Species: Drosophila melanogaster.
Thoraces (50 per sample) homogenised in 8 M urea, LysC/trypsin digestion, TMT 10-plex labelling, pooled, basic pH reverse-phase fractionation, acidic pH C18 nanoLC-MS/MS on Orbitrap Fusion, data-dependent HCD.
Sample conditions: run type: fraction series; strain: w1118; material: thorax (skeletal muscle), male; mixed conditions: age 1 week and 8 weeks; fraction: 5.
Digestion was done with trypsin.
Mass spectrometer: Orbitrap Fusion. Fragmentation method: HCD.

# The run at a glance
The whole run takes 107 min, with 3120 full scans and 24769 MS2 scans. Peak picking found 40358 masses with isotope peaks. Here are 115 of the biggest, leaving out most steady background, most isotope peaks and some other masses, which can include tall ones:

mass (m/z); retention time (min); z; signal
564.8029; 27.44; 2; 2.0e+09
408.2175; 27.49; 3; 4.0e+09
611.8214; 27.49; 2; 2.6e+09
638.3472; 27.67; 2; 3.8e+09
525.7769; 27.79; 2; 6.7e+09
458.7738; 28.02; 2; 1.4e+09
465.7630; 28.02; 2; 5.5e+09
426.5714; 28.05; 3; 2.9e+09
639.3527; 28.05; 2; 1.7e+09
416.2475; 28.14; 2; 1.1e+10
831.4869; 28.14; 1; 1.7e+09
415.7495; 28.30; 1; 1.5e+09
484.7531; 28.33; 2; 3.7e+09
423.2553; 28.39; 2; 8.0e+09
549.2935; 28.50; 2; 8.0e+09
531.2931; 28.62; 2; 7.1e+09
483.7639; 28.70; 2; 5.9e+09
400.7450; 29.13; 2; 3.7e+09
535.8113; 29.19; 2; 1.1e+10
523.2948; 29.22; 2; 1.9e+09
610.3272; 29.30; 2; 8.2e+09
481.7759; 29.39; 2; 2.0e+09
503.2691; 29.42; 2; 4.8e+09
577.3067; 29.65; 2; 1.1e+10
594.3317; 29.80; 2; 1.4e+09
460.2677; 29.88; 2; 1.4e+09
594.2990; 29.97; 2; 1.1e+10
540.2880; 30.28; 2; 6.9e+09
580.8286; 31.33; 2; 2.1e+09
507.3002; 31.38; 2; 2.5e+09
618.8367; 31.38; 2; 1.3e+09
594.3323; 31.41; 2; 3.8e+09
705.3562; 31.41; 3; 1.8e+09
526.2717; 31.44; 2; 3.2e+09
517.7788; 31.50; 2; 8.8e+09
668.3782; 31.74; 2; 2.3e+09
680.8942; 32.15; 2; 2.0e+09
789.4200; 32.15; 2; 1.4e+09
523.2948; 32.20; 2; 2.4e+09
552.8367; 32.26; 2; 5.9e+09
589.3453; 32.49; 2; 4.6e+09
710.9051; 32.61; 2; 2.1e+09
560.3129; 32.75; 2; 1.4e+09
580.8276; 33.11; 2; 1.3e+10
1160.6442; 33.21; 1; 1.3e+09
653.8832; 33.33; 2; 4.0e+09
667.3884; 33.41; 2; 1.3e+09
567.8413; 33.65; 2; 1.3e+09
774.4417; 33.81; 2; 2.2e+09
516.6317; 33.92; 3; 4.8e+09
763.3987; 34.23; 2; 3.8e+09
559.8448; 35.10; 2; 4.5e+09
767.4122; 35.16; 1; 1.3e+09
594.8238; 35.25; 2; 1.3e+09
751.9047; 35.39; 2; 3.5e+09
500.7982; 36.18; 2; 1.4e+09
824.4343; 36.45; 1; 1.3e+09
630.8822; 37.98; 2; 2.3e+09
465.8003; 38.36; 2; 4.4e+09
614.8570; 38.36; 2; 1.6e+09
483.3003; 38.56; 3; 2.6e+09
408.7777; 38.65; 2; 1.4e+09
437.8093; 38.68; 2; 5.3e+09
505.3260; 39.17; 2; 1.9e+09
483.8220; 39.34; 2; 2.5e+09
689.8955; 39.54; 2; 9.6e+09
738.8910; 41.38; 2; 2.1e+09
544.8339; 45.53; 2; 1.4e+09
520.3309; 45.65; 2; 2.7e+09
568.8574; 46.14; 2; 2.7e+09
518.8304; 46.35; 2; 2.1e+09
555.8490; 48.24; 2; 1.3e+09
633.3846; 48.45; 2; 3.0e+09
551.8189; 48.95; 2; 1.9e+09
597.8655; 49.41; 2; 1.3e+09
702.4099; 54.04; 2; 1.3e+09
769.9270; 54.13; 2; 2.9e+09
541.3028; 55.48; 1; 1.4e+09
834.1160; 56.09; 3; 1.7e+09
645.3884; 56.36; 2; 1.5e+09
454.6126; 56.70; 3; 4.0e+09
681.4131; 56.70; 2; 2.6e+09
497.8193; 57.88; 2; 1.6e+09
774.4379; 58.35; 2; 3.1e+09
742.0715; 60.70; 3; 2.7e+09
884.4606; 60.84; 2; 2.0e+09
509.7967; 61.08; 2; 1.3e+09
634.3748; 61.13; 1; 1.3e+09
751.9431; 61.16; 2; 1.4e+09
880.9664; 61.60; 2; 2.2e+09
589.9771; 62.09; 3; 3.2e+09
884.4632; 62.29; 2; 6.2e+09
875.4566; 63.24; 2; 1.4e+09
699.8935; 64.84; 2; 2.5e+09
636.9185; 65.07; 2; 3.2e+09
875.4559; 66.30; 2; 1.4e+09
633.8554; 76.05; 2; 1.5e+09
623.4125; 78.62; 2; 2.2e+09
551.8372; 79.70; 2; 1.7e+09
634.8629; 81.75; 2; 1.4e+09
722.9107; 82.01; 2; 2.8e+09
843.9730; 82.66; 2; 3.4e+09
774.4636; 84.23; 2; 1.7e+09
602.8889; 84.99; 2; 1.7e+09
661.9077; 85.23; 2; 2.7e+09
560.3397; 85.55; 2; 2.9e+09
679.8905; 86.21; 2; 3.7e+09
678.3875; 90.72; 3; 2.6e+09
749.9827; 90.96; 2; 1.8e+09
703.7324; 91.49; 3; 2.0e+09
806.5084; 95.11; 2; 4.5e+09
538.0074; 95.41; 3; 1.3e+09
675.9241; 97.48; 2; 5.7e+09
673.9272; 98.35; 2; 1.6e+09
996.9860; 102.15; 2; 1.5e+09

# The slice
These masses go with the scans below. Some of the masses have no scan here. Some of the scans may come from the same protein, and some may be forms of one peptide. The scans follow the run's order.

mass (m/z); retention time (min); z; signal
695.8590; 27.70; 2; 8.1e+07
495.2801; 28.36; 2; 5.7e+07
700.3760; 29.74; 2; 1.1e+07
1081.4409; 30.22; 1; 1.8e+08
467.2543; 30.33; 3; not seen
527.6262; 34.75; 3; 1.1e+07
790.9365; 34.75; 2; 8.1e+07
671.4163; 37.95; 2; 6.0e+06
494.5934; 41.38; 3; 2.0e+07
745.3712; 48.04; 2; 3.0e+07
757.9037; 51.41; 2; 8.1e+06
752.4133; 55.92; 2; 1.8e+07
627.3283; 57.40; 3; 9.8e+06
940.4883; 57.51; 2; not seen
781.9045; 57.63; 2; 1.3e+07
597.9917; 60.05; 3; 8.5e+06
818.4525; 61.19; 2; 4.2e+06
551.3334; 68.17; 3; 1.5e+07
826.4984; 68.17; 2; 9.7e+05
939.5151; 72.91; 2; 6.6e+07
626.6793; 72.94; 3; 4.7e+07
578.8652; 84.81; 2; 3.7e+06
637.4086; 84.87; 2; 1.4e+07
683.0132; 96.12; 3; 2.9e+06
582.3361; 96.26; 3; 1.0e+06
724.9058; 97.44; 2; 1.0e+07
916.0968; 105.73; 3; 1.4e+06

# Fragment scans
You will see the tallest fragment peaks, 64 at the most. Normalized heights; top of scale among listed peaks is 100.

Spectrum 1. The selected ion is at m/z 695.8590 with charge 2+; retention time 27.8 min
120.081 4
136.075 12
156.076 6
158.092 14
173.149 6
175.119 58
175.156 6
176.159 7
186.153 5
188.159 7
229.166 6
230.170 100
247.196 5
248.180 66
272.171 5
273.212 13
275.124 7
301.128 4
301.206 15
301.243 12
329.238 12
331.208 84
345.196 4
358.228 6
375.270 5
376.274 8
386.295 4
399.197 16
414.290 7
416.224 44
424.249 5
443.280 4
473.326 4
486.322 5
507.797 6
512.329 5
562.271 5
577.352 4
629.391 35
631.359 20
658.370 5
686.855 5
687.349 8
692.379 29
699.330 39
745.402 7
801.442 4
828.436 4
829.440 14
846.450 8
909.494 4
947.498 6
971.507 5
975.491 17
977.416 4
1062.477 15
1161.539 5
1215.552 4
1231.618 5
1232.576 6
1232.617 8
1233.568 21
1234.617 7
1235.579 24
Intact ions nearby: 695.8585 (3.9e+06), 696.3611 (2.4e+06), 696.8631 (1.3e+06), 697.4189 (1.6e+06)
Proposed sequence: (tmt)-AIYDHHYSR - strong
From: Mf5 protein (Mf, Q9VFC7)
What each peak is:
ion	m/z
imm. Y	136.08
y1-NH3	158.09
y1	175.12
whole tag	230.17
a1	273.21
b1	301.21
a2	386.30
b2	414.29
y4	562.27
b3	577.35
p-H2O 2+	686.86
b4	692.38
y5	699.33
a5	801.44
b5	829.44
y7	977.42

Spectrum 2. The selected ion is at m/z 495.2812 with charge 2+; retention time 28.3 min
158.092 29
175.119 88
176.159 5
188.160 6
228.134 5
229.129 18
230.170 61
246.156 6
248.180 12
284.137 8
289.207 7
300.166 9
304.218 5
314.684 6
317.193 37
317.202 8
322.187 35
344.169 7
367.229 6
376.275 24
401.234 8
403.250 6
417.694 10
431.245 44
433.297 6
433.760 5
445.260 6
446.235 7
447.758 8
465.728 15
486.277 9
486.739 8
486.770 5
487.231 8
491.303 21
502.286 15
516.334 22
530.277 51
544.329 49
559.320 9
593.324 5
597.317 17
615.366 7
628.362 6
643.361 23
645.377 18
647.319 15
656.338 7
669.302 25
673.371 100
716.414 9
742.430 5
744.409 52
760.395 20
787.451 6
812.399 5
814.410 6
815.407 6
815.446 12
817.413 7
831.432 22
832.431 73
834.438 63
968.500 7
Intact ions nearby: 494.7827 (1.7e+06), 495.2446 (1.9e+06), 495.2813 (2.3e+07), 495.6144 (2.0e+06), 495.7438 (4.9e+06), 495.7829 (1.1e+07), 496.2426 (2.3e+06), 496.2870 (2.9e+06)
Proposed sequence: (tmt)-SNLEAAR - very strong
From: LD24721p (Sgt, Q9VJD4)
What each peak is:
ion	m/z
y1-NH3	158.09
y1	175.12
int(NL)	228.13
y2-NH3	229.13
whole tag	230.17
y2	246.16
a1	289.21
y3-NH3	300.17
y3	317.19
b1	317.20
a2	403.25
b2	431.25
y4	446.24
p-H2O 2+	486.28
p-NH3 2+	486.77
a3	516.33
b3	544.33
y5	559.32
a4	645.38
b4	673.37
a5	716.41
b5	744.41
a6	787.45
b6	815.45

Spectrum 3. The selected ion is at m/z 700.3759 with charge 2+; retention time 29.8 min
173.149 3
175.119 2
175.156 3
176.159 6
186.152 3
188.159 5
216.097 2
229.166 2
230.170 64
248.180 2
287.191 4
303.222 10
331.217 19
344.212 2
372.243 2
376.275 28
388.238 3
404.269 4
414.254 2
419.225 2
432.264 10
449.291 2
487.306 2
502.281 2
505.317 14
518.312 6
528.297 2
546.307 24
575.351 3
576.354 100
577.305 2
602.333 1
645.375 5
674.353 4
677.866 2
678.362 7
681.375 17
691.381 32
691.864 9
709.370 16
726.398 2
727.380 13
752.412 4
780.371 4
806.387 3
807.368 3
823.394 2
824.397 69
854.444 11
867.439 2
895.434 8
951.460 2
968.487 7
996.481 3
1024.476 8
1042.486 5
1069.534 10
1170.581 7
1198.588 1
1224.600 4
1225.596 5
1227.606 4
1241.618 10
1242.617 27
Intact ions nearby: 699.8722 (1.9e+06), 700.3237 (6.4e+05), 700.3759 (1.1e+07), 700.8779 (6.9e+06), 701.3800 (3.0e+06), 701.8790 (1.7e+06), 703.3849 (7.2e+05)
Proposed sequence: (tmt)-TTNYDAEK(tmt) - very strong
From: a variant or close relative of Mf5 protein (Mf, Q9VFC7)
What each peak is:
ion	m/z
int(TN)	216.10
whole tag	230.17
a1	303.22
b1	331.22
y1	376.28
a2	404.27
b2-H2O	414.25
b2	432.26
y2-H2O	487.31
y2	505.32
a3	518.31
b3-H2O	528.30
b3	546.31
y3	576.35
y4-NH3	674.35
a4	681.38
y4	691.38
p-NH3 2+	691.86
b4	709.37
b5-H2O	806.39
b5-NH3	807.37
b5	824.40
y5	854.44
a6	867.44
b6	895.43
y6-NH3	951.46
y6	968.49
a7	996.48
b7	1024.48
y7	1069.53

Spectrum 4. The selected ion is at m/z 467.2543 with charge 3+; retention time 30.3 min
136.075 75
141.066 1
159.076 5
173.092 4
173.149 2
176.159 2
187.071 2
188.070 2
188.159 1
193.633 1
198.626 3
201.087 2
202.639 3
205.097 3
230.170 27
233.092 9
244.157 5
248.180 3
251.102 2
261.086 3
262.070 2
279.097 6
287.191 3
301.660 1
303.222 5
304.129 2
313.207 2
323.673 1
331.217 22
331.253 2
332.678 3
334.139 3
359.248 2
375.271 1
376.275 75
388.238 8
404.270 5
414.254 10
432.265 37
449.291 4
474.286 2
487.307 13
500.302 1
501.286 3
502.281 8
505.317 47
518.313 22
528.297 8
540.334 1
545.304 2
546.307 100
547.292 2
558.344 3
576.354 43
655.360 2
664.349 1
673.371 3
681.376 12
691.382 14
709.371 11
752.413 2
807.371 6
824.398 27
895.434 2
The same neutral mass as scan 3, in a different charge state. The peaks in common include scan 3's b3, b4, b5, b6, y1, y2, y3 and y4.
Proposed sequence: (tmt)-TTNYDAEK(tmt) - very strong
From: a variant or close relative of Mf5 protein (Mf, Q9VFC7)
What each peak is:
ion	m/z
imm. Y	136.08
int(DA-CO)	159.08
int(AE-CO)	173.09
int(DA)	187.07
int(AE)	201.09
whole tag	230.17
y2-H2O 2+	244.16
int(YD-CO)	251.10
int(YD)	279.10
a1	303.22
b1	331.22
y1-NH3	359.25
y1	376.28
a2	404.27
b2-H2O	414.25
b2	432.27
y2-H2O	487.31
y2	505.32
a3	518.31
b3-H2O	528.30
b3	546.31
y3-H2O	558.34
y3	576.35
y4-H2O	673.37
a4	681.38
y4	691.38
b4	709.37
b5-NH3	807.37
b5	824.40
b6	895.43

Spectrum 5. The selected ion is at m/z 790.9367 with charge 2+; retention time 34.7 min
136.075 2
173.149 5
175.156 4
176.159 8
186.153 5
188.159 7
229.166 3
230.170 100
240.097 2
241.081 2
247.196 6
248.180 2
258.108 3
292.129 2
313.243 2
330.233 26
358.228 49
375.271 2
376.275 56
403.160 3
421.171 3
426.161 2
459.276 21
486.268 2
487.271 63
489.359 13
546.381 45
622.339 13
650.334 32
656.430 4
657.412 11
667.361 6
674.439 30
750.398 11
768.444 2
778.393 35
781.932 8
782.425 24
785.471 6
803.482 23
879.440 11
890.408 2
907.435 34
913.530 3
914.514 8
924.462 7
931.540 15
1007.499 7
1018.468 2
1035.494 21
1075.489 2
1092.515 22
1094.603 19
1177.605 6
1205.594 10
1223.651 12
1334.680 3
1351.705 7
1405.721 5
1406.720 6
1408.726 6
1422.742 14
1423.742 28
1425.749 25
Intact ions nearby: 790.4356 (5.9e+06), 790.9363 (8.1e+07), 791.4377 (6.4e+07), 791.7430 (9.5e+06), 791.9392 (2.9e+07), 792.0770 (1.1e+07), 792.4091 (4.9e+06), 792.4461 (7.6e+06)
Proposed sequence: (tmt)-QEYQEQGLK(tmt) - very strong
From: Actin-related protein 2 (Arp2, P45888)
What each peak is:
ion	m/z
imm. Y	136.08
whole tag	230.17
int(QE-H2O)	240.10
int(QE)	258.11
int(YQ)	292.13
a1	330.23
b1	358.23
y1	376.28
int(EYQ-H2O)	403.16
int(EYQ)	421.17
a2	459.28
b2	487.27
y2	489.36
y3	546.38
a3	622.34
b3	650.33
y4-H2O	656.43
y4-NH3	657.41
y4	674.44
a4	750.40
b4	778.39
p-H2O 2+	781.93
p-NH3 2+	782.43
y5-H2O	785.47
y5	803.48
a5	879.44
b5-NH3	890.41
b5	907.44
y6-H2O	913.53
y6-NH3	914.51
y6	931.54
a6	1007.50
b6-NH3	1018.47
b6	1035.49
b7-NH3	1075.49
b7	1092.52
y7	1094.60
a8	1177.61
b8	1205.59
y8	1223.65

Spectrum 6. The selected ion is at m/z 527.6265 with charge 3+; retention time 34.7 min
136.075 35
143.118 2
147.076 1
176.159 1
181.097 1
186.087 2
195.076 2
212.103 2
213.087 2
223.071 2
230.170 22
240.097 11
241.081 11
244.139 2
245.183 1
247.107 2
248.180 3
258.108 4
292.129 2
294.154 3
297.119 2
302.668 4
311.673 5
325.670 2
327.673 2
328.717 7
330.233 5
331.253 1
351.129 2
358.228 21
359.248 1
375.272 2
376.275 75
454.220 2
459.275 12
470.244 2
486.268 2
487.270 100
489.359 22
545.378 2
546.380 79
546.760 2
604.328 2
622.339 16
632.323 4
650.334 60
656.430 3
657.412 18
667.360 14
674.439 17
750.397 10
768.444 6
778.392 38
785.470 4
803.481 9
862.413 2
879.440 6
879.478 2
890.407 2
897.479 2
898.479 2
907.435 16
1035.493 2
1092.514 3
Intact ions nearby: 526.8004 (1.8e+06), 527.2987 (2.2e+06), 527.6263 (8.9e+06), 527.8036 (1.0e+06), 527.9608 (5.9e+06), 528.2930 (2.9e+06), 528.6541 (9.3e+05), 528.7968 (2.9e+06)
The same neutral mass as scan 5, in a different charge state and at about the same time. Shared peaks include scan 5's b5, b6, b7, y1, y2, y3, y4 and y5.
Proposed sequence: (tmt)-QEYQEQGLK(tmt) - very strong
From: Actin-related protein 2 (Arp2, P45888)
What each peak is:
ion	m/z
imm. Y	136.08
int(QG)	186.09
whole tag	230.17
int(QE-H2O)	240.10
y2 2+	245.18
int(QE)	258.11
int(YQ)	292.13
a1	330.23
b1	358.23
y1-NH3	359.25
y1	376.28
a2	459.28
b2-NH3	470.24
b2	487.27
y2	489.36
y3	546.38
a3	622.34
b3-H2O	632.32
b3	650.33
y4-H2O	656.43
y4-NH3	657.41
y4	674.44
a4	750.40
b4	778.39
y5-H2O	785.47
y5	803.48
a5	879.44
b5-NH3	890.41
b5	907.44
b6	1035.49
b7	1092.51

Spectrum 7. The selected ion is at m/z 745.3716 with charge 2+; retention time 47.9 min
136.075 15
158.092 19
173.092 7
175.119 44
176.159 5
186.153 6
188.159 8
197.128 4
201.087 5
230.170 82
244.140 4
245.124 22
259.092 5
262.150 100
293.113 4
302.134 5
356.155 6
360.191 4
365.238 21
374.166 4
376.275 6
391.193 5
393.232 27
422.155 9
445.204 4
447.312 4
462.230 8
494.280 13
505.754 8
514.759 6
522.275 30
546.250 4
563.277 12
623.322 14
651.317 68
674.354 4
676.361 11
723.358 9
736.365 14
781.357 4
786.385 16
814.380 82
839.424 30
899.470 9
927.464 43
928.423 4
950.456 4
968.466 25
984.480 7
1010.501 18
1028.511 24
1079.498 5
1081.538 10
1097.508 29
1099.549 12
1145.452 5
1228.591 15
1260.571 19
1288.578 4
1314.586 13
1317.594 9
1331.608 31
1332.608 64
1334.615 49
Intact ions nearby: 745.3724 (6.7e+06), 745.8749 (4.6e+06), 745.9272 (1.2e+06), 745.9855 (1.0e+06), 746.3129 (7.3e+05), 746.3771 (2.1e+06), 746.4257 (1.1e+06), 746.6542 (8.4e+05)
Proposed sequence: (tmt)-YEEYLTAESR - very strong
From: Protein peanut (pnut, P40797)
What each peak is:
ion	m/z
imm. Y	136.08
y1-NH3	158.09
int(TA)	173.09
y1	175.12
int(AE)	201.09
whole tag	230.17
y2-H2O	244.14
y2-NH3	245.12
int(EE)	259.09
y2	262.15
int(EY)	293.11
int(TAE)	302.13
a1	365.24
y3-NH3	374.17
y3	391.19
b1	393.23
int(EEY)	422.16
y4-NH3	445.20
y4	462.23
a2	494.28
b2	522.28
y5-NH3	546.25
y5	563.28
a3	623.32
b3	651.32
y6	676.36
p-H2O 2+	736.37
a4	786.39
b4	814.38
y7	839.42
a5	899.47
b5	927.46
y8-H2O	950.46
y8	968.47
b6-H2O	1010.50
b6	1028.51
y9-H2O	1079.50
b7-H2O	1081.54
y9	1097.51
b7	1099.55
b8	1228.59

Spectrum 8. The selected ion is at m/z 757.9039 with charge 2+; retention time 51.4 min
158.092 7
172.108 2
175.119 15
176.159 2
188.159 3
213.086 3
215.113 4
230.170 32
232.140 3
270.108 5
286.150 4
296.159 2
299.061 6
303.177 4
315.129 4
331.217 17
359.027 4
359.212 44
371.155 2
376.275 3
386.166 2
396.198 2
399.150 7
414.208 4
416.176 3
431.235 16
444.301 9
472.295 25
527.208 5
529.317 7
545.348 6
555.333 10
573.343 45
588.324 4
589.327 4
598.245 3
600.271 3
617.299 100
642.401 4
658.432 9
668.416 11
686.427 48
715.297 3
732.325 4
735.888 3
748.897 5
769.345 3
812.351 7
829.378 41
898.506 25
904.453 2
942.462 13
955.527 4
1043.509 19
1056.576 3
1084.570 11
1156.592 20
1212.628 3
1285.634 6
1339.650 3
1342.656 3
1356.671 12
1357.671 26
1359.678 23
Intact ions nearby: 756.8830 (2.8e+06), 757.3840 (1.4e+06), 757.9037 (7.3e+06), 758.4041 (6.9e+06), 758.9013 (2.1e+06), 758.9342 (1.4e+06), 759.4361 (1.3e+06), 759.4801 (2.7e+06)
Proposed sequence: (tmt)-ELTLPDGEQAGR - very strong
From: LD13361p (Snx27, Q9W486)
What each peak is:
ion	m/z
y1-NH3	158.09
y1	175.12
int(PD)	213.09
y2-NH3	215.11
whole tag	230.17
y2	232.14
int(PDG)	270.11
y3-NH3	286.15
y3	303.18
int(GEQ)	315.13
a1	331.22
b1	359.21
int(GEQA)	386.17
int(PDGE)	399.15
y4-NH3	414.21
y4	431.24
a2	444.30
b2	472.30
int(PDGEQ)	527.21
a3	545.35
b3-H2O	555.33
b3	573.34
int(PDGEQA)	598.25
y6-NH3	600.27
y6	617.30
a4	658.43
b4-H2O	668.42
b4	686.43
y7-NH3	715.30
y7	732.33
p-H2O 2+	748.90
y8-NH3	812.35
y8	829.38
b6	898.51
y9	942.46
b7	955.53
y10	1043.51
a8	1056.58
b8	1084.57
y11	1156.59
b9	1212.63

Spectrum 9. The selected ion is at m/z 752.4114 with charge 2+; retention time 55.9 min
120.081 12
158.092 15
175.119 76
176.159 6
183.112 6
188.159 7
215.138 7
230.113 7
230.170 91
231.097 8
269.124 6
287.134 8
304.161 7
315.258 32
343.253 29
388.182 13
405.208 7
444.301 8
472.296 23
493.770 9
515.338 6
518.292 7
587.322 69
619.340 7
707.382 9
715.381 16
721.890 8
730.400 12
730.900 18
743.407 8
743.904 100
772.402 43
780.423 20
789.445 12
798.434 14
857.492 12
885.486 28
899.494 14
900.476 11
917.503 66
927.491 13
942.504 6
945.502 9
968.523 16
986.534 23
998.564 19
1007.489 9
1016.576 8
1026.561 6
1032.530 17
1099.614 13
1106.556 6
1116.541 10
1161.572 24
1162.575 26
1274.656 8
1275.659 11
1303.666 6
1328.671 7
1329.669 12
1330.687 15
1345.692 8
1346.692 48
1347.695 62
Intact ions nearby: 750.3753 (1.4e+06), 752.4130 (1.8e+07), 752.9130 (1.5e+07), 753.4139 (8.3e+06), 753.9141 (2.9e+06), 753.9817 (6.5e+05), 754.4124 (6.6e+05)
Proposed sequence: (tmt)-IEDQGLTLTER - very strong
From: GH26960p (Porin2, Q9VKP2)
What each peak is:
ion	m/z
y1-NH3	158.09
y1	175.12
int(LT)	215.14
whole tag	230.17
int(TE)	231.10
y2-NH3	287.13
y2	304.16
a1	315.26
b1	343.25
y3-NH3	388.18
y3	405.21
a2	444.30
b2	472.30
y4	518.29
b3	587.32
y5	619.34
b4	715.38
p-H2O 2+	743.41
p-NH3 2+	743.90
b5	772.40
y7	789.45
a6	857.49
b6	885.49
y8-H2O	899.49
y8-NH3	900.48
y8	917.50
b7-H2O	968.52
b7	986.53
y9	1032.53
b8	1099.61
y10	1161.57
y10 isotope	1162.58

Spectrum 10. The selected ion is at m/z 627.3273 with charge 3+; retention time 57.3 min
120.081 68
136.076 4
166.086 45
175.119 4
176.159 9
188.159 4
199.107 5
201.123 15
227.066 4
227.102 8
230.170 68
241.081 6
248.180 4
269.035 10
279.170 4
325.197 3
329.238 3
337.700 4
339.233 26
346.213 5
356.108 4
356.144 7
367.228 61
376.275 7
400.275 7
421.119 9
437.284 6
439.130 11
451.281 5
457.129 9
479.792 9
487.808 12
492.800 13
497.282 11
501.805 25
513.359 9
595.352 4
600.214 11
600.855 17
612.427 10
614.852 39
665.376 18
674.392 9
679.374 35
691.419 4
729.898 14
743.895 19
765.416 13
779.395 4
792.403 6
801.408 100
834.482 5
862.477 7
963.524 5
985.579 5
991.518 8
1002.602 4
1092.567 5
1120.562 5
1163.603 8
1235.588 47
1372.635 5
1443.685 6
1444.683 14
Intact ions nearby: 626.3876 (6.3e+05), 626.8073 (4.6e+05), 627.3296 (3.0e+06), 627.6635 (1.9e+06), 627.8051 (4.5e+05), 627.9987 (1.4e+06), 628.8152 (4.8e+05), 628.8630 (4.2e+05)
Proposed sequence: (tmt)-HPARPLTPEEEDLF - very strong
From: Mf5 protein (Mf, Q9VFC7)
What each peak is:
ion	m/z
imm. F	120.08
y1	166.09
int(TP)	199.11
int(PE)	227.10
whole tag	230.17
y2	279.17
int(PAR)	325.20
b4-NH3 2+	337.70
a1	339.23
b4 2+	346.21
int(PEE)	356.14
b1	367.23
b6 2+	451.28
b7-H2O 2+	492.80
b7 2+	501.81
int(PEEED)	600.21
b9 2+	614.85
b4-NH3	674.39
b10 2+	679.37
b4	691.42
b11 2+	743.90
b12-H2O 2+	792.40
b12 2+	801.41
b7-NH3	985.58
b7	1002.60

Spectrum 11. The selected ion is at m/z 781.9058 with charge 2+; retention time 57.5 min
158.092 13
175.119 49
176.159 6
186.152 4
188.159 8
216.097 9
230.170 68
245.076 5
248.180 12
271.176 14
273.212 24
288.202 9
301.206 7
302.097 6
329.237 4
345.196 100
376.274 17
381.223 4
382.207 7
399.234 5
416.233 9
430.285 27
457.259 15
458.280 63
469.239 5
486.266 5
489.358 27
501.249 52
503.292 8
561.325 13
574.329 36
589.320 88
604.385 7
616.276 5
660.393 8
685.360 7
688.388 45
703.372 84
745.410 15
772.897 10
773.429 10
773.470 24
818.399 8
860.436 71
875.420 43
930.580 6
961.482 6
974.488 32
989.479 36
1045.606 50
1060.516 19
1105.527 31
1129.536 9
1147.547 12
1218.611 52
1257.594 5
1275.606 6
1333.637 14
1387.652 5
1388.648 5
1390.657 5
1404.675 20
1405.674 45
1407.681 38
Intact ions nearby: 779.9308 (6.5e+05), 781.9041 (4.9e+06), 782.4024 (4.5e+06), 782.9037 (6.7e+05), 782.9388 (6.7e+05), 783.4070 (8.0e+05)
Proposed sequence: (tmt)-DLMVGDEASQLR - very strong
From: Actin-related protein 2 (Arp2, P45888)
What each peak is:
ion	m/z
y1-NH3	158.09
y1	175.12
int(SQ)	216.10
whole tag	230.17
int(DE)	245.08
y2-NH3	271.18
y2	288.20
int(GDE)	302.10
b1	345.20
y3-NH3	399.23
a2	430.29
b2	458.28
y4-NH3	486.27
y4	503.29
a3	561.33
y5	574.33
b3	589.32
a4	660.39
y6-H2O	685.36
b4	688.39
y6	703.37
b5	745.41
p-H2O 2+	772.90
y7	818.40
b6	860.44
y8	875.42
a7	961.48
y9	974.49
b7	989.48
b8	1060.52
y10	1105.53
b9-H2O	1129.54
b9	1147.55
y11	1218.61
b10-H2O	1257.59
b10	1275.61

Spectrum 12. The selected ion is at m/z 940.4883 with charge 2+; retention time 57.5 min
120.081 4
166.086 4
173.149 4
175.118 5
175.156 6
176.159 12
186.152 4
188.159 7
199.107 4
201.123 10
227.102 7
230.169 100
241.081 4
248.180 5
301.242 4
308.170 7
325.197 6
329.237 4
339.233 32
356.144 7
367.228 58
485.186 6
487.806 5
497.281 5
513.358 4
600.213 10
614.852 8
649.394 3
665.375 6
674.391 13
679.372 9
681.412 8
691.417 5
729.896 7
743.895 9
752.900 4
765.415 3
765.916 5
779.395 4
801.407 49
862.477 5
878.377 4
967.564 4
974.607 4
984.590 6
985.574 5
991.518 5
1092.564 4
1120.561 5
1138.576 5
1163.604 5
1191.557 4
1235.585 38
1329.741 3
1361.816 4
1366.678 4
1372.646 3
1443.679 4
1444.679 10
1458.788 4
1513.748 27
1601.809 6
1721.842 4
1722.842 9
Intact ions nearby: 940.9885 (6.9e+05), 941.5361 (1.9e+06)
Same neutral mass as scan 10, at another charge and at about the same time. The peaks in common include scan 10's b1, b4, b9 2+, b10 2+, b11 2+, b12 2+ and y1.
Proposed sequence: (tmt)-HPARPLTPEEEDLF - very strong
From: Mf5 protein (Mf, Q9VFC7)
What each peak is:
ion	m/z
imm. F	120.08
y1	166.09
whole tag	230.17
int(PAR)	325.20
a1	339.23
int(PEE)	356.14
b1	367.23
int(PEEE)	485.19
int(PEEED)	600.21
b9 2+	614.85
b4-NH3	674.39
b10 2+	679.37
b4	691.42
b11 2+	743.90
b12 2+	801.41
y7	878.38
b7-H2O	984.59
b7-NH3	985.57
y13	1513.75
b12	1601.81

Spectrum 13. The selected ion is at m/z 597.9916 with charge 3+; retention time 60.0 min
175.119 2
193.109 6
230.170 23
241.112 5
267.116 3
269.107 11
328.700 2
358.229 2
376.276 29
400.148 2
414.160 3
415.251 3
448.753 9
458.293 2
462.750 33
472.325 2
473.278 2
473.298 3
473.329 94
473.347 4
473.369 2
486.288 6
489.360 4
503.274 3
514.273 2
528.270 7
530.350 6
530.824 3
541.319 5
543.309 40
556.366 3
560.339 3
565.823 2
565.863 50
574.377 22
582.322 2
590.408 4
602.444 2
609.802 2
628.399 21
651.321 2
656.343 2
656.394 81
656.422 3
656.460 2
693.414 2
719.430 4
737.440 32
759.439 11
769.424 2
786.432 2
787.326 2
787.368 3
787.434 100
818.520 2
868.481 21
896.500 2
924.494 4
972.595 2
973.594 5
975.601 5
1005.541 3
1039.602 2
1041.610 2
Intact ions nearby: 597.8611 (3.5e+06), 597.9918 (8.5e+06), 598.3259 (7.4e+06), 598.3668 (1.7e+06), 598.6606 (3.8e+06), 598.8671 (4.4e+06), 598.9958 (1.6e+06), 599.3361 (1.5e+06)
Proposed sequence: (tmt)-GAGAGLMHMYTPK(tmt) - very strong
From: Transporter (Dmel\CG43066, A0A0B4K7V4)
What each peak is:
ion	m/z
whole tag	230.17
int(MH-CO)	241.11
int(MH)	269.11
b2	358.23
y1	376.28
int(MHM)	400.15
b3	415.25
a4	458.29
b8 2+	462.75
y2	473.33
b4	486.29
y6 2+	503.27
b9 2+	528.27
b5	543.31
y3-H2O	556.37
y3	574.38
b10 2+	609.80
a6	628.40
b11-H2O 2+	651.32
b6	656.39
y4-H2O	719.43
y4	737.44
a7	759.44
b7-H2O	769.42
b7	787.43
y5	868.48
a8	896.50
b8	924.49
y6	1005.54

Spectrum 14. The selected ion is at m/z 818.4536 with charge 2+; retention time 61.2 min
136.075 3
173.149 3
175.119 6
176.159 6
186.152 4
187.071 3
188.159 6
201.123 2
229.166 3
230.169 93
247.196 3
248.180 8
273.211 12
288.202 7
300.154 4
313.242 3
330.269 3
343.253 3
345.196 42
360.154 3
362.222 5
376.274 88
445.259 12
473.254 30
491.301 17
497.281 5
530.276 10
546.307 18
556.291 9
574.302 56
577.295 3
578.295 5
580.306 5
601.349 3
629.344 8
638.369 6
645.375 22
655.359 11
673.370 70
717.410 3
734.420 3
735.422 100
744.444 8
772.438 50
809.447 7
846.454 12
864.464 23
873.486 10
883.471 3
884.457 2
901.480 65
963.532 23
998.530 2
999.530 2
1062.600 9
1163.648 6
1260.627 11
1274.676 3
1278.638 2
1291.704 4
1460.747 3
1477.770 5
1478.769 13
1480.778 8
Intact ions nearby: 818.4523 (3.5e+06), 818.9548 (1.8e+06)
Proposed sequence: (tmt)-DQTVVEPFDK(tmt) - very strong
From: Structural maintenance of chromosomes protein (SMC3, Q24098)
What each peak is:
ion	m/z
int(TV)	201.12
whole tag	230.17
b1	345.20
int(PFD)	360.15
y1	376.27
a2	445.26
b2	473.25
y2	491.30
a3	546.31
b3-H2O	556.29
b3	574.30
y3	638.37
a4	645.38
b4-H2O	655.36
b4	673.37
y4-H2O	717.41
y4	735.42
a5	744.44
b5	772.44
p-H2O 2+	809.45
y5-H2O	846.45
y5	864.46
a6	873.49
b6-H2O	883.47
b6-NH3	884.46
b6	901.48
y6	963.53
b7	998.53
b7 isotope	999.53
y7	1062.60
y8	1163.65
b9	1260.63
y9-NH3	1274.68
y9	1291.70

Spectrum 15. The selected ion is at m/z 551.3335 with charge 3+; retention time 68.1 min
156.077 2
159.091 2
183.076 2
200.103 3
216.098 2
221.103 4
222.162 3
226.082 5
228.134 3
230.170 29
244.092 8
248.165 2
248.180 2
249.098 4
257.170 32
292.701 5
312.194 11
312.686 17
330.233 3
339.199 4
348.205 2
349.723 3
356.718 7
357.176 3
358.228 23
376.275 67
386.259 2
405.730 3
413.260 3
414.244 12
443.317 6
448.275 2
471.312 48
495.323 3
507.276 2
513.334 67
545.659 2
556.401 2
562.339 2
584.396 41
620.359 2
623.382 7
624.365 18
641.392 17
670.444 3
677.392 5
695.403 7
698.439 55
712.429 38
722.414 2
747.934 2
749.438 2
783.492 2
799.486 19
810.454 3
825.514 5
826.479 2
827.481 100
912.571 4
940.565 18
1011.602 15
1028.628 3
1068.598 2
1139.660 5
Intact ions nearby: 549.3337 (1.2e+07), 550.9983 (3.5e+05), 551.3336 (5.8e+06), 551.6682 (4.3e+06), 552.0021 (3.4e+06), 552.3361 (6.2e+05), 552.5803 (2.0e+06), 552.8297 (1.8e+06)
Proposed sequence: (tmt)-QILNEIAQHK(tmt) - very strong
From: Protein peanut (pnut, P40797)
What each peak is:
ion	m/z
int(AQ)	200.10
int(NE-CO)	216.10
int(NE-H2O)	226.08
int(LN)	228.13
whole tag	230.17
int(NE)	244.09
y2 2+	257.17
y3-NH3 2+	312.69
a1	330.23
y4-NH3 2+	348.21
y4 2+	356.72
int(LNE)	357.18
b1	358.23
y1	376.28
y5 2+	413.26
a2	443.32
b2	471.31
y2-H2O	495.32
y2	513.33
p-NH3 3+	545.66
a3	556.40
b3	584.40
y3-H2O	623.38
y3-NH3	624.37
y3	641.39
a4	670.44
y4-NH3	695.40
b4	698.44
y4	712.43
a5	799.49
b5-NH3	810.45
y5	825.51
b5	827.48
a6	912.57
b6	940.57
b7	1011.60
y7	1068.60
b8	1139.66

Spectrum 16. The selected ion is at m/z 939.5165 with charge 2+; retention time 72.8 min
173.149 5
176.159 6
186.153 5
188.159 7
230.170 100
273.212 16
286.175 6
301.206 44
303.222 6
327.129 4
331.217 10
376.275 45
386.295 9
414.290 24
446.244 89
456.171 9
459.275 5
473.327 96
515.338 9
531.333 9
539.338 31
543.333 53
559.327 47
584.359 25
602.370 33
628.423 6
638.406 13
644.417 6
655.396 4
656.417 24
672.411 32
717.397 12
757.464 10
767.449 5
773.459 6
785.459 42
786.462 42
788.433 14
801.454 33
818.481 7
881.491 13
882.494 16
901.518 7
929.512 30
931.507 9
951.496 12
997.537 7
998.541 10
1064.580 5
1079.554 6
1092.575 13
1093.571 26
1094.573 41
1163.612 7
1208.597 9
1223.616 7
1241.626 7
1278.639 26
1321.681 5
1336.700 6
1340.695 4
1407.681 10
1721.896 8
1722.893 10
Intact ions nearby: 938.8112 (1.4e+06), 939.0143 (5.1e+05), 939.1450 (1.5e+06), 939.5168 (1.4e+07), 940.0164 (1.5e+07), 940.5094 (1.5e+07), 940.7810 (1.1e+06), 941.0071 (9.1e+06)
Proposed sequence: (tmt)-AIELEPDNEVYK(tmt) - very strong
From: LD24721p (Sgt, Q9VJD4)
What each peak is:
ion	m/z
whole tag	230.17
a1	273.21
b1	301.21
int(PDN)	327.13
y1	376.28
a2	386.30
b2	414.29
int(EPDN)	456.17
a3	515.34
y2	539.34
b3	543.33
a4	628.42
y3	638.41
b4	656.42
a5	757.46
y4	767.45
b5	785.46
b5 isotope	786.46
y5	881.49
b7	997.54
y7	1093.57
b10-H2O	1321.68

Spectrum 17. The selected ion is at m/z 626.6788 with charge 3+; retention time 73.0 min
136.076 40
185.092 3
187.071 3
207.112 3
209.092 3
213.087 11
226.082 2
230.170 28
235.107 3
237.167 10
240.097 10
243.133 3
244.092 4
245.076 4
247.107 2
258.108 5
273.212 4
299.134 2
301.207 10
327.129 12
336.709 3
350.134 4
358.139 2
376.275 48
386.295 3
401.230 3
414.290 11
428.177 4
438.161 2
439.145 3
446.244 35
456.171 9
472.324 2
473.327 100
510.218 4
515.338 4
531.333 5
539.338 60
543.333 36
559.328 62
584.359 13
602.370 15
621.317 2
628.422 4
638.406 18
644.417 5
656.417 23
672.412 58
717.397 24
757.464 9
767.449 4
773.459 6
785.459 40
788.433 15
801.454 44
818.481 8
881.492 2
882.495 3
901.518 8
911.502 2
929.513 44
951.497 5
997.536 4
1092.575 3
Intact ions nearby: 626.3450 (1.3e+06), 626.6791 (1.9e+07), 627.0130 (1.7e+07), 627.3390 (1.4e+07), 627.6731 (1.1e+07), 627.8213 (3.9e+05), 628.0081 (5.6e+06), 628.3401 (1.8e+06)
The same neutral mass as scan 16, in a different charge state and at about the same time. The peaks in common include that scan's b4, b5, b7, y1, y2, y3, y4 and y5.
Proposed sequence: (tmt)-AIELEPDNEVYK(tmt) - very strong
From: LD24721p (Sgt, Q9VJD4)
What each peak is:
ion	m/z
imm. Y	136.08
whole tag	230.17
a1	273.21
b1	301.21
int(PDN)	327.13
y1	376.28
a2	386.30
b2	414.29
int(EPDN)	456.17
a3	515.34
y2	539.34
b3	543.33
a4	628.42
y3	638.41
b4	656.42
a5	757.46
y4	767.45
b5	785.46
y5	881.49
y5 isotope	882.50
b7	997.54
Likely also present: (tmt)-TDIIEQYADEPK(tmt) (3+), giving b2 446.24, y2 473.33, b3 559.33, y3 602.37, b4 672.41, y4 717.40, y5 788.43, b5 801.45, b6 929.51, y6 951.50, b7 1092.58

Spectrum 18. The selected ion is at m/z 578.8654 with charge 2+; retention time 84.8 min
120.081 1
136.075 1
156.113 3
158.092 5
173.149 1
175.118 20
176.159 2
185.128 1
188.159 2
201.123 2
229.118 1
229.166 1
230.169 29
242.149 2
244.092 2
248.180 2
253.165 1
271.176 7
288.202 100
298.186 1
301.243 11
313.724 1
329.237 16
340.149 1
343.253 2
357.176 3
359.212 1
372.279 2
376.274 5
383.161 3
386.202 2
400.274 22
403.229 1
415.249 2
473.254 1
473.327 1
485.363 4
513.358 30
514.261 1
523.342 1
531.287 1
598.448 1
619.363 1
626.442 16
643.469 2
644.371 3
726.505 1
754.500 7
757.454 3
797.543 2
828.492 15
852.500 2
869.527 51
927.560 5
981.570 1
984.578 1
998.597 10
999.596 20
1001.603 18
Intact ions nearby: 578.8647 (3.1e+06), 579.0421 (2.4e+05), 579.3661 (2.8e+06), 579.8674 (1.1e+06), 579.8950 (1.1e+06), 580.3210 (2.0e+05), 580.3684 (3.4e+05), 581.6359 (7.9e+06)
Proposed sequence: (tmt)-VAILQDLR - very strong
From: Dystrobrevin, isoform F (Dyb, A8DYB7)
What each peak is:
ion	m/z
y1-NH3	158.09
y1	175.12
int(AI)	185.13
int(DL-CO)	201.12
int(DL)	229.12
whole tag	230.17
int(LQ)	242.15
int(QD)	244.09
y2-NH3	271.18
y2	288.20
a1	301.24
b1	329.24
int(LQD)	357.18
a2	372.28
y3-NH3	386.20
b2	400.27
y3	403.23
a3	485.36
b3	513.36
y4-NH3	514.26
y4	531.29
a4	598.45
b4	626.44
y5	644.37
a5	726.51
b5	754.50
y6	757.45
y7	828.49
b6-NH3	852.50
b6	869.53

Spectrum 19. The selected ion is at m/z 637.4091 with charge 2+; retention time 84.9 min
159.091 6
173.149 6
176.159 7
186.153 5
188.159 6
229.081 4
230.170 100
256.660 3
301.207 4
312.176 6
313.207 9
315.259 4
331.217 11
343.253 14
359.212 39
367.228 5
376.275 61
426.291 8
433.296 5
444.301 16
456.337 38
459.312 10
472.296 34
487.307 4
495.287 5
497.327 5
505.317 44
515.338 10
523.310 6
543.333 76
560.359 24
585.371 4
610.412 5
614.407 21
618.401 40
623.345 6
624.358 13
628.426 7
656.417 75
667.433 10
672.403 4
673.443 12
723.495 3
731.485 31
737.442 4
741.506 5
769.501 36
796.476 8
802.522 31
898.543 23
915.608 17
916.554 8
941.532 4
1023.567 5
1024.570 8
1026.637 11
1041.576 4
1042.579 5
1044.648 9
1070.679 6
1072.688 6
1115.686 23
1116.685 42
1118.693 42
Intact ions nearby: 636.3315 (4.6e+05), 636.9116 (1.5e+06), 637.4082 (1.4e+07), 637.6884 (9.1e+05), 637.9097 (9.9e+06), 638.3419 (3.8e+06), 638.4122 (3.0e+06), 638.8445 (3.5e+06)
Proposed sequence: (tmt)-ELALIEK(tmt) - very strong
From: Crossveinless c, isoform C (cv-c, A8JR05)
What each peak is:
ion	m/z
whole tag	230.17
a1	331.22
b1	359.21
y1	376.28
a2	444.30
b2	472.30
y2-H2O	487.31
y2	505.32
a3	515.34
b3	543.33
y3	618.40
a4	628.43
b4	656.42
y4	731.49
a5	741.51
b5	769.50
y5	802.52
b6	898.54
y6	915.61

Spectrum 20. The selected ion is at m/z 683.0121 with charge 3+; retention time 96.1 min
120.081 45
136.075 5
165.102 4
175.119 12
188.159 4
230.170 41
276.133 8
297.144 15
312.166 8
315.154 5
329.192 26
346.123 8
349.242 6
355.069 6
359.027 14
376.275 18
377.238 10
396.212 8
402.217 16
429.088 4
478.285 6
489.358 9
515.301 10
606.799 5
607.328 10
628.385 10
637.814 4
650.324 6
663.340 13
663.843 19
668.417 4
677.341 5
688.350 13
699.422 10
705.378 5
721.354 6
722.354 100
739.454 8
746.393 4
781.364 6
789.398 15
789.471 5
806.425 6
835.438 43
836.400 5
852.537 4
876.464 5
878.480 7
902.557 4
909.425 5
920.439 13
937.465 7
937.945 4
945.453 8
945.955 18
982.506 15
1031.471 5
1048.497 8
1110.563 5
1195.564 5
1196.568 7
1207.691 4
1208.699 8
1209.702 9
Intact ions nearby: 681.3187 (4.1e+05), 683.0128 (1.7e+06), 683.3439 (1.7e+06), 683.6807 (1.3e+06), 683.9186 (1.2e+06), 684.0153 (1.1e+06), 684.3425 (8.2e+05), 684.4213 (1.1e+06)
Proposed sequence: (tmt)-FTEDIFQMTGYRPGR - very strong
From: Transporter (Dmel\CG43066, A0A0B4K7V4)
What each peak is:
ion	m/z
imm. F	120.08
imm. Y	136.08
y3 2+	165.10
y1	175.12
whole tag	230.17
int(FQ)	276.13
y3-NH3	312.17
y3	329.19
int(TED)	346.12
a1	349.24
b1	377.24
b2	478.29
y10 2+	606.80
b3	607.33
y11 2+	663.34
y11 2+ isotope	663.84
p-NH3 3+	677.34
y6-NH3	688.35
y6	705.38
b4	722.35
y7-NH3	789.40
y7	806.43
b5	835.44
y8-NH3	920.44
y8	937.47
b6	982.51
y9-NH3	1048.50
b7	1110.56
y10-NH3	1195.56
y10-NH3 isotope	1196.57

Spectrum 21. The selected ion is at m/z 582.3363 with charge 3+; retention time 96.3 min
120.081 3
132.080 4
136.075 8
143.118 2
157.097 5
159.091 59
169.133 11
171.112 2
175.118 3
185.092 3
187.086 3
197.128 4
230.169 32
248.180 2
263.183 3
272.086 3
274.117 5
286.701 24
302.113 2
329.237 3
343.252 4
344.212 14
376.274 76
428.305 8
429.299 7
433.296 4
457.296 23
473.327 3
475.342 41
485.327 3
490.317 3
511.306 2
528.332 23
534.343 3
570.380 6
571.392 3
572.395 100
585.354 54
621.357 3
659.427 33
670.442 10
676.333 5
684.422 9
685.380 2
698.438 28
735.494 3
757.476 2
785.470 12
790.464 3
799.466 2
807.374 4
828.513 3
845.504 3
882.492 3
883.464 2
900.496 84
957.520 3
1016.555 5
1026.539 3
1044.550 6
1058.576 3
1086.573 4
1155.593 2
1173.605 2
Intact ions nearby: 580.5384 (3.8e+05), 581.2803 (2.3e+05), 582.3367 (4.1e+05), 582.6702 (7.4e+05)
Proposed sequence: (tmt)-NLAGLSDWSPVK(tmt) - very strong
From: Neural cell adhesion molecule 2 (elff, Q59E14)
What each peak is:
ion	m/z
int(GL-CO)	143.12
int(SP-CO)	157.10
imm. W	159.09
int(PV-CO)	169.13
int(GL)	171.11
int(SP)	185.09
int(PV)	197.13
whole tag	230.17
int(WS)	274.12
y3 2+	286.70
int(DW)	302.11
b1	344.21
y1	376.27
a2	429.30
b2	457.30
y2	475.34
b3-NH3	511.31
b3	528.33
y3	572.40
b4	585.35
y4	659.43
a5	670.44
b5	698.44
a6	757.48
b6	785.47
y5	845.50
b7-H2O	882.49
b7-NH3	883.46
b7	900.50
a8	1058.58
b8	1086.57
b9-H2O	1155.59
b9	1173.61

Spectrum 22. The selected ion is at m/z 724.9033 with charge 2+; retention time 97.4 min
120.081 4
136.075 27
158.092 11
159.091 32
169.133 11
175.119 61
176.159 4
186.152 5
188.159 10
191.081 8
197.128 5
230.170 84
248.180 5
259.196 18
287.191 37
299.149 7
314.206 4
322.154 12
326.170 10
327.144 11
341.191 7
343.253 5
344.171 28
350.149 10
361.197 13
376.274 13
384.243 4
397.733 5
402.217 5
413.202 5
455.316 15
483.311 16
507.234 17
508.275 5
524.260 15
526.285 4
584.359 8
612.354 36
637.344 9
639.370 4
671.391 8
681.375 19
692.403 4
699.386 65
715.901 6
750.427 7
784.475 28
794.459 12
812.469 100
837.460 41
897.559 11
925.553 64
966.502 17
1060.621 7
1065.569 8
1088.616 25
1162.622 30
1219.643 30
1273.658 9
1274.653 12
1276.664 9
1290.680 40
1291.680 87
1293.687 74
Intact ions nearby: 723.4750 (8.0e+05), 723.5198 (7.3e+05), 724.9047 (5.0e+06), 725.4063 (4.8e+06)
Proposed sequence: (tmt)-GPVESLIYWR - strong
From: Reticulon-like protein (Rtnl1, Q9VMW4)
What each peak is:
ion	m/z
imm. Y	136.08
y1-NH3	158.09
imm. W	159.09
int(PV-CO)	169.13
y1	175.12
int(PV)	197.13
whole tag	230.17
a1	259.20
b1	287.19
int(SLI)	314.21
int(YW-CO)	322.15
int(PVE)	326.17
y2-NH3	344.17
int(YW)	350.15
y2	361.20
b2	384.24
int(PVES)	413.20
a3	455.32
b3	483.31
y3-NH3	507.23
y3	524.26
int(PVESL)	526.29
a4	584.36
b4	612.35
y4	637.34
int(PVESLI)	639.37
a5	671.39
b5-H2O	681.38
b5	699.39
p-H2O 2+	715.90
y5	750.43
a6	784.48
b6-H2O	794.46
b6	812.47
y6	837.46
a7	897.56
b7	925.55
y7	966.50
a8	1060.62
y8	1065.57
b8	1088.62
y9	1162.62

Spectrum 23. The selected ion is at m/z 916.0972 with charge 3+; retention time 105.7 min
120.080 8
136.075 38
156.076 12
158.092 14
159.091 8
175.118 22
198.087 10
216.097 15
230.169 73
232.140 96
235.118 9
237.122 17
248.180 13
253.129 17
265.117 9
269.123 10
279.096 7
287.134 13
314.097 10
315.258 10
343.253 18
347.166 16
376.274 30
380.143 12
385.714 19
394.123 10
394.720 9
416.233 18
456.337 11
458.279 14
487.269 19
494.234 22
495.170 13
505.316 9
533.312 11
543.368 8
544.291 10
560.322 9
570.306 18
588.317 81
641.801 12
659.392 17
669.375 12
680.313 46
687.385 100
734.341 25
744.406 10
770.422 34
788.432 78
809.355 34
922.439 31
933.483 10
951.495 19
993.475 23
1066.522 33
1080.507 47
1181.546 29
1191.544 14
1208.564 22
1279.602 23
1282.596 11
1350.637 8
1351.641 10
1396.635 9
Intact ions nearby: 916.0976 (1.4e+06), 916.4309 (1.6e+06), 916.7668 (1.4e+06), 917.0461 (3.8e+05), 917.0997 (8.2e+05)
Proposed sequence: (tmt)-GEATVTYDDTNAAQSAIEWFDGR - very strong
From: RNA-binding protein cabeza (caz, Q27294)
What each peak is:
ion	m/z
imm. F	120.08
imm. Y	136.08
y1-NH3	158.09
imm. W	159.09
y1	175.12
int(TN-H2O)	198.09
int(TN)	216.10
whole tag	230.17
y2	232.14
int(TY-CO)	237.12
int(TY)	265.12
int(TNA-H2O)	269.12
int(YD)	279.10
int(TNA)	287.13
y3	347.17
int(TYD)	380.14
int(YDD)	394.12
b2	416.23
b3	487.27
y4	494.23
int(TYDD)	495.17
a4	560.32
b4-H2O	570.31
b4	588.32
a5	659.39
b5-H2O	669.38
y5	680.31
b5	687.39
b6-H2O	770.42
b6	788.43
y6	809.36
y7	922.44
b7-H2O	933.48
b7	951.50
y8	993.48
b8	1066.52
y9	1080.51
b9	1181.55
y10-NH3	1191.54
y10	1208.56
y11	1279.60
b10	1282.60
y12	1350.64
y12 isotope	1351.64
b11	1396.64

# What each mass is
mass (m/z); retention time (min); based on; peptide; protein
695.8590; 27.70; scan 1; (tmt)-AIYDHHYSR; Mf5 protein (Q9VFC7)
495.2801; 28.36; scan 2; (tmt)-SNLEAAR; Sgt
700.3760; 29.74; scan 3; (tmt)-TTNYDAEK(tmt); a variant or close relative of Mf5 protein (Q9VFC7)
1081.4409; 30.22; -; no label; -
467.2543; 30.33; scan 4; (tmt)-TTNYDAEK(tmt); a variant or close relative of Mf5 protein (Q9VFC7)
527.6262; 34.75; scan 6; (tmt)-QEYQEQGLK(tmt); Arp2
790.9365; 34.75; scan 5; (tmt)-QEYQEQGLK(tmt); Arp2
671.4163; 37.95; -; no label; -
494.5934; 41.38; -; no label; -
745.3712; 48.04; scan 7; (tmt)-YEEYLTAESR; pnut
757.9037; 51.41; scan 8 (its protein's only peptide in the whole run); (tmt)-ELTLPDGEQAGR; Snx27 (rests on one peptide)
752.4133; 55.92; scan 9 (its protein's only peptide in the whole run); (tmt)-IEDQGLTLTER; Porin2 (rests on one peptide)
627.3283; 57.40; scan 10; (tmt)-HPARPLTPEEEDLF; Mf5 protein (Q9VFC7)
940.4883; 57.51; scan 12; (tmt)-HPARPLTPEEEDLF; Mf5 protein (Q9VFC7)
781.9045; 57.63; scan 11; (tmt)-DLMVGDEASQLR; Arp2
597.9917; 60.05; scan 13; (tmt)-GAGAGLMHMYTPK(tmt); Transporter (A0A0B4K7V4)
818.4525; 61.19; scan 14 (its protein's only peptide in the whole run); (tmt)-DQTVVEPFDK(tmt); SMC3 (rests on one peptide)
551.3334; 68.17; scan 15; (tmt)-QILNEIAQHK(tmt); pnut
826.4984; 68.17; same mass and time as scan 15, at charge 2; (tmt)-QILNEIAQHK(tmt); pnut
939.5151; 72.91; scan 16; (tmt)-AIELEPDNEVYK(tmt); Sgt
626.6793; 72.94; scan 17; (tmt)-AIELEPDNEVYK(tmt); Sgt
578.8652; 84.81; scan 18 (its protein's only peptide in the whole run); (tmt)-VAILQDLR; Dyb (rests on one peptide)
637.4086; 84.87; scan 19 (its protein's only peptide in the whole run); (tmt)-ELALIEK(tmt); cv-c (rests on one peptide)
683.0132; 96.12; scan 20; (tmt)-FTEDIFQMTGYRPGR; Transporter (A0A0B4K7V4)
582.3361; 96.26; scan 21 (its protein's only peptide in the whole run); (tmt)-NLAGLSDWSPVK(tmt); elff (rests on one peptide)
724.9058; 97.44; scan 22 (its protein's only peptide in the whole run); (tmt)-GPVESLIYWR; Rtnl1 (rests on one peptide)
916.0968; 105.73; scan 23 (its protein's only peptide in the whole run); (tmt)-GEATVTYDDTNAAQSAIEWFDGR; caz (rests on one peptide)

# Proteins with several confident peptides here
- Scans 1, 3, 4, 10 and 12: 3 peptides of Mf5 protein (Mf, Q9VFC7) or of its close relatives.
- Scans 2, 16 and 17: 2 peptides of LD24721p (Sgt, Q9VJD4). These scans cover residues 210-228 of its 331 residues.
- Scans 5, 6 and 11: 2 peptides of Actin-related protein 2 (Arp2, P45888). These scans cover residues 59-70 and 381-389 of its 399 residues.
- Scans 7 and 15: 2 peptides of Protein peanut (pnut, P40797). These scans cover residues 231-240 and 303-312 of its 539 residues.
- Scans 13 and 20: 2 peptides of Transporter (Dmel\CG43066, A0A0B4K7V4). These scans cover residues 268-280 and 530-544 of its 721 residues.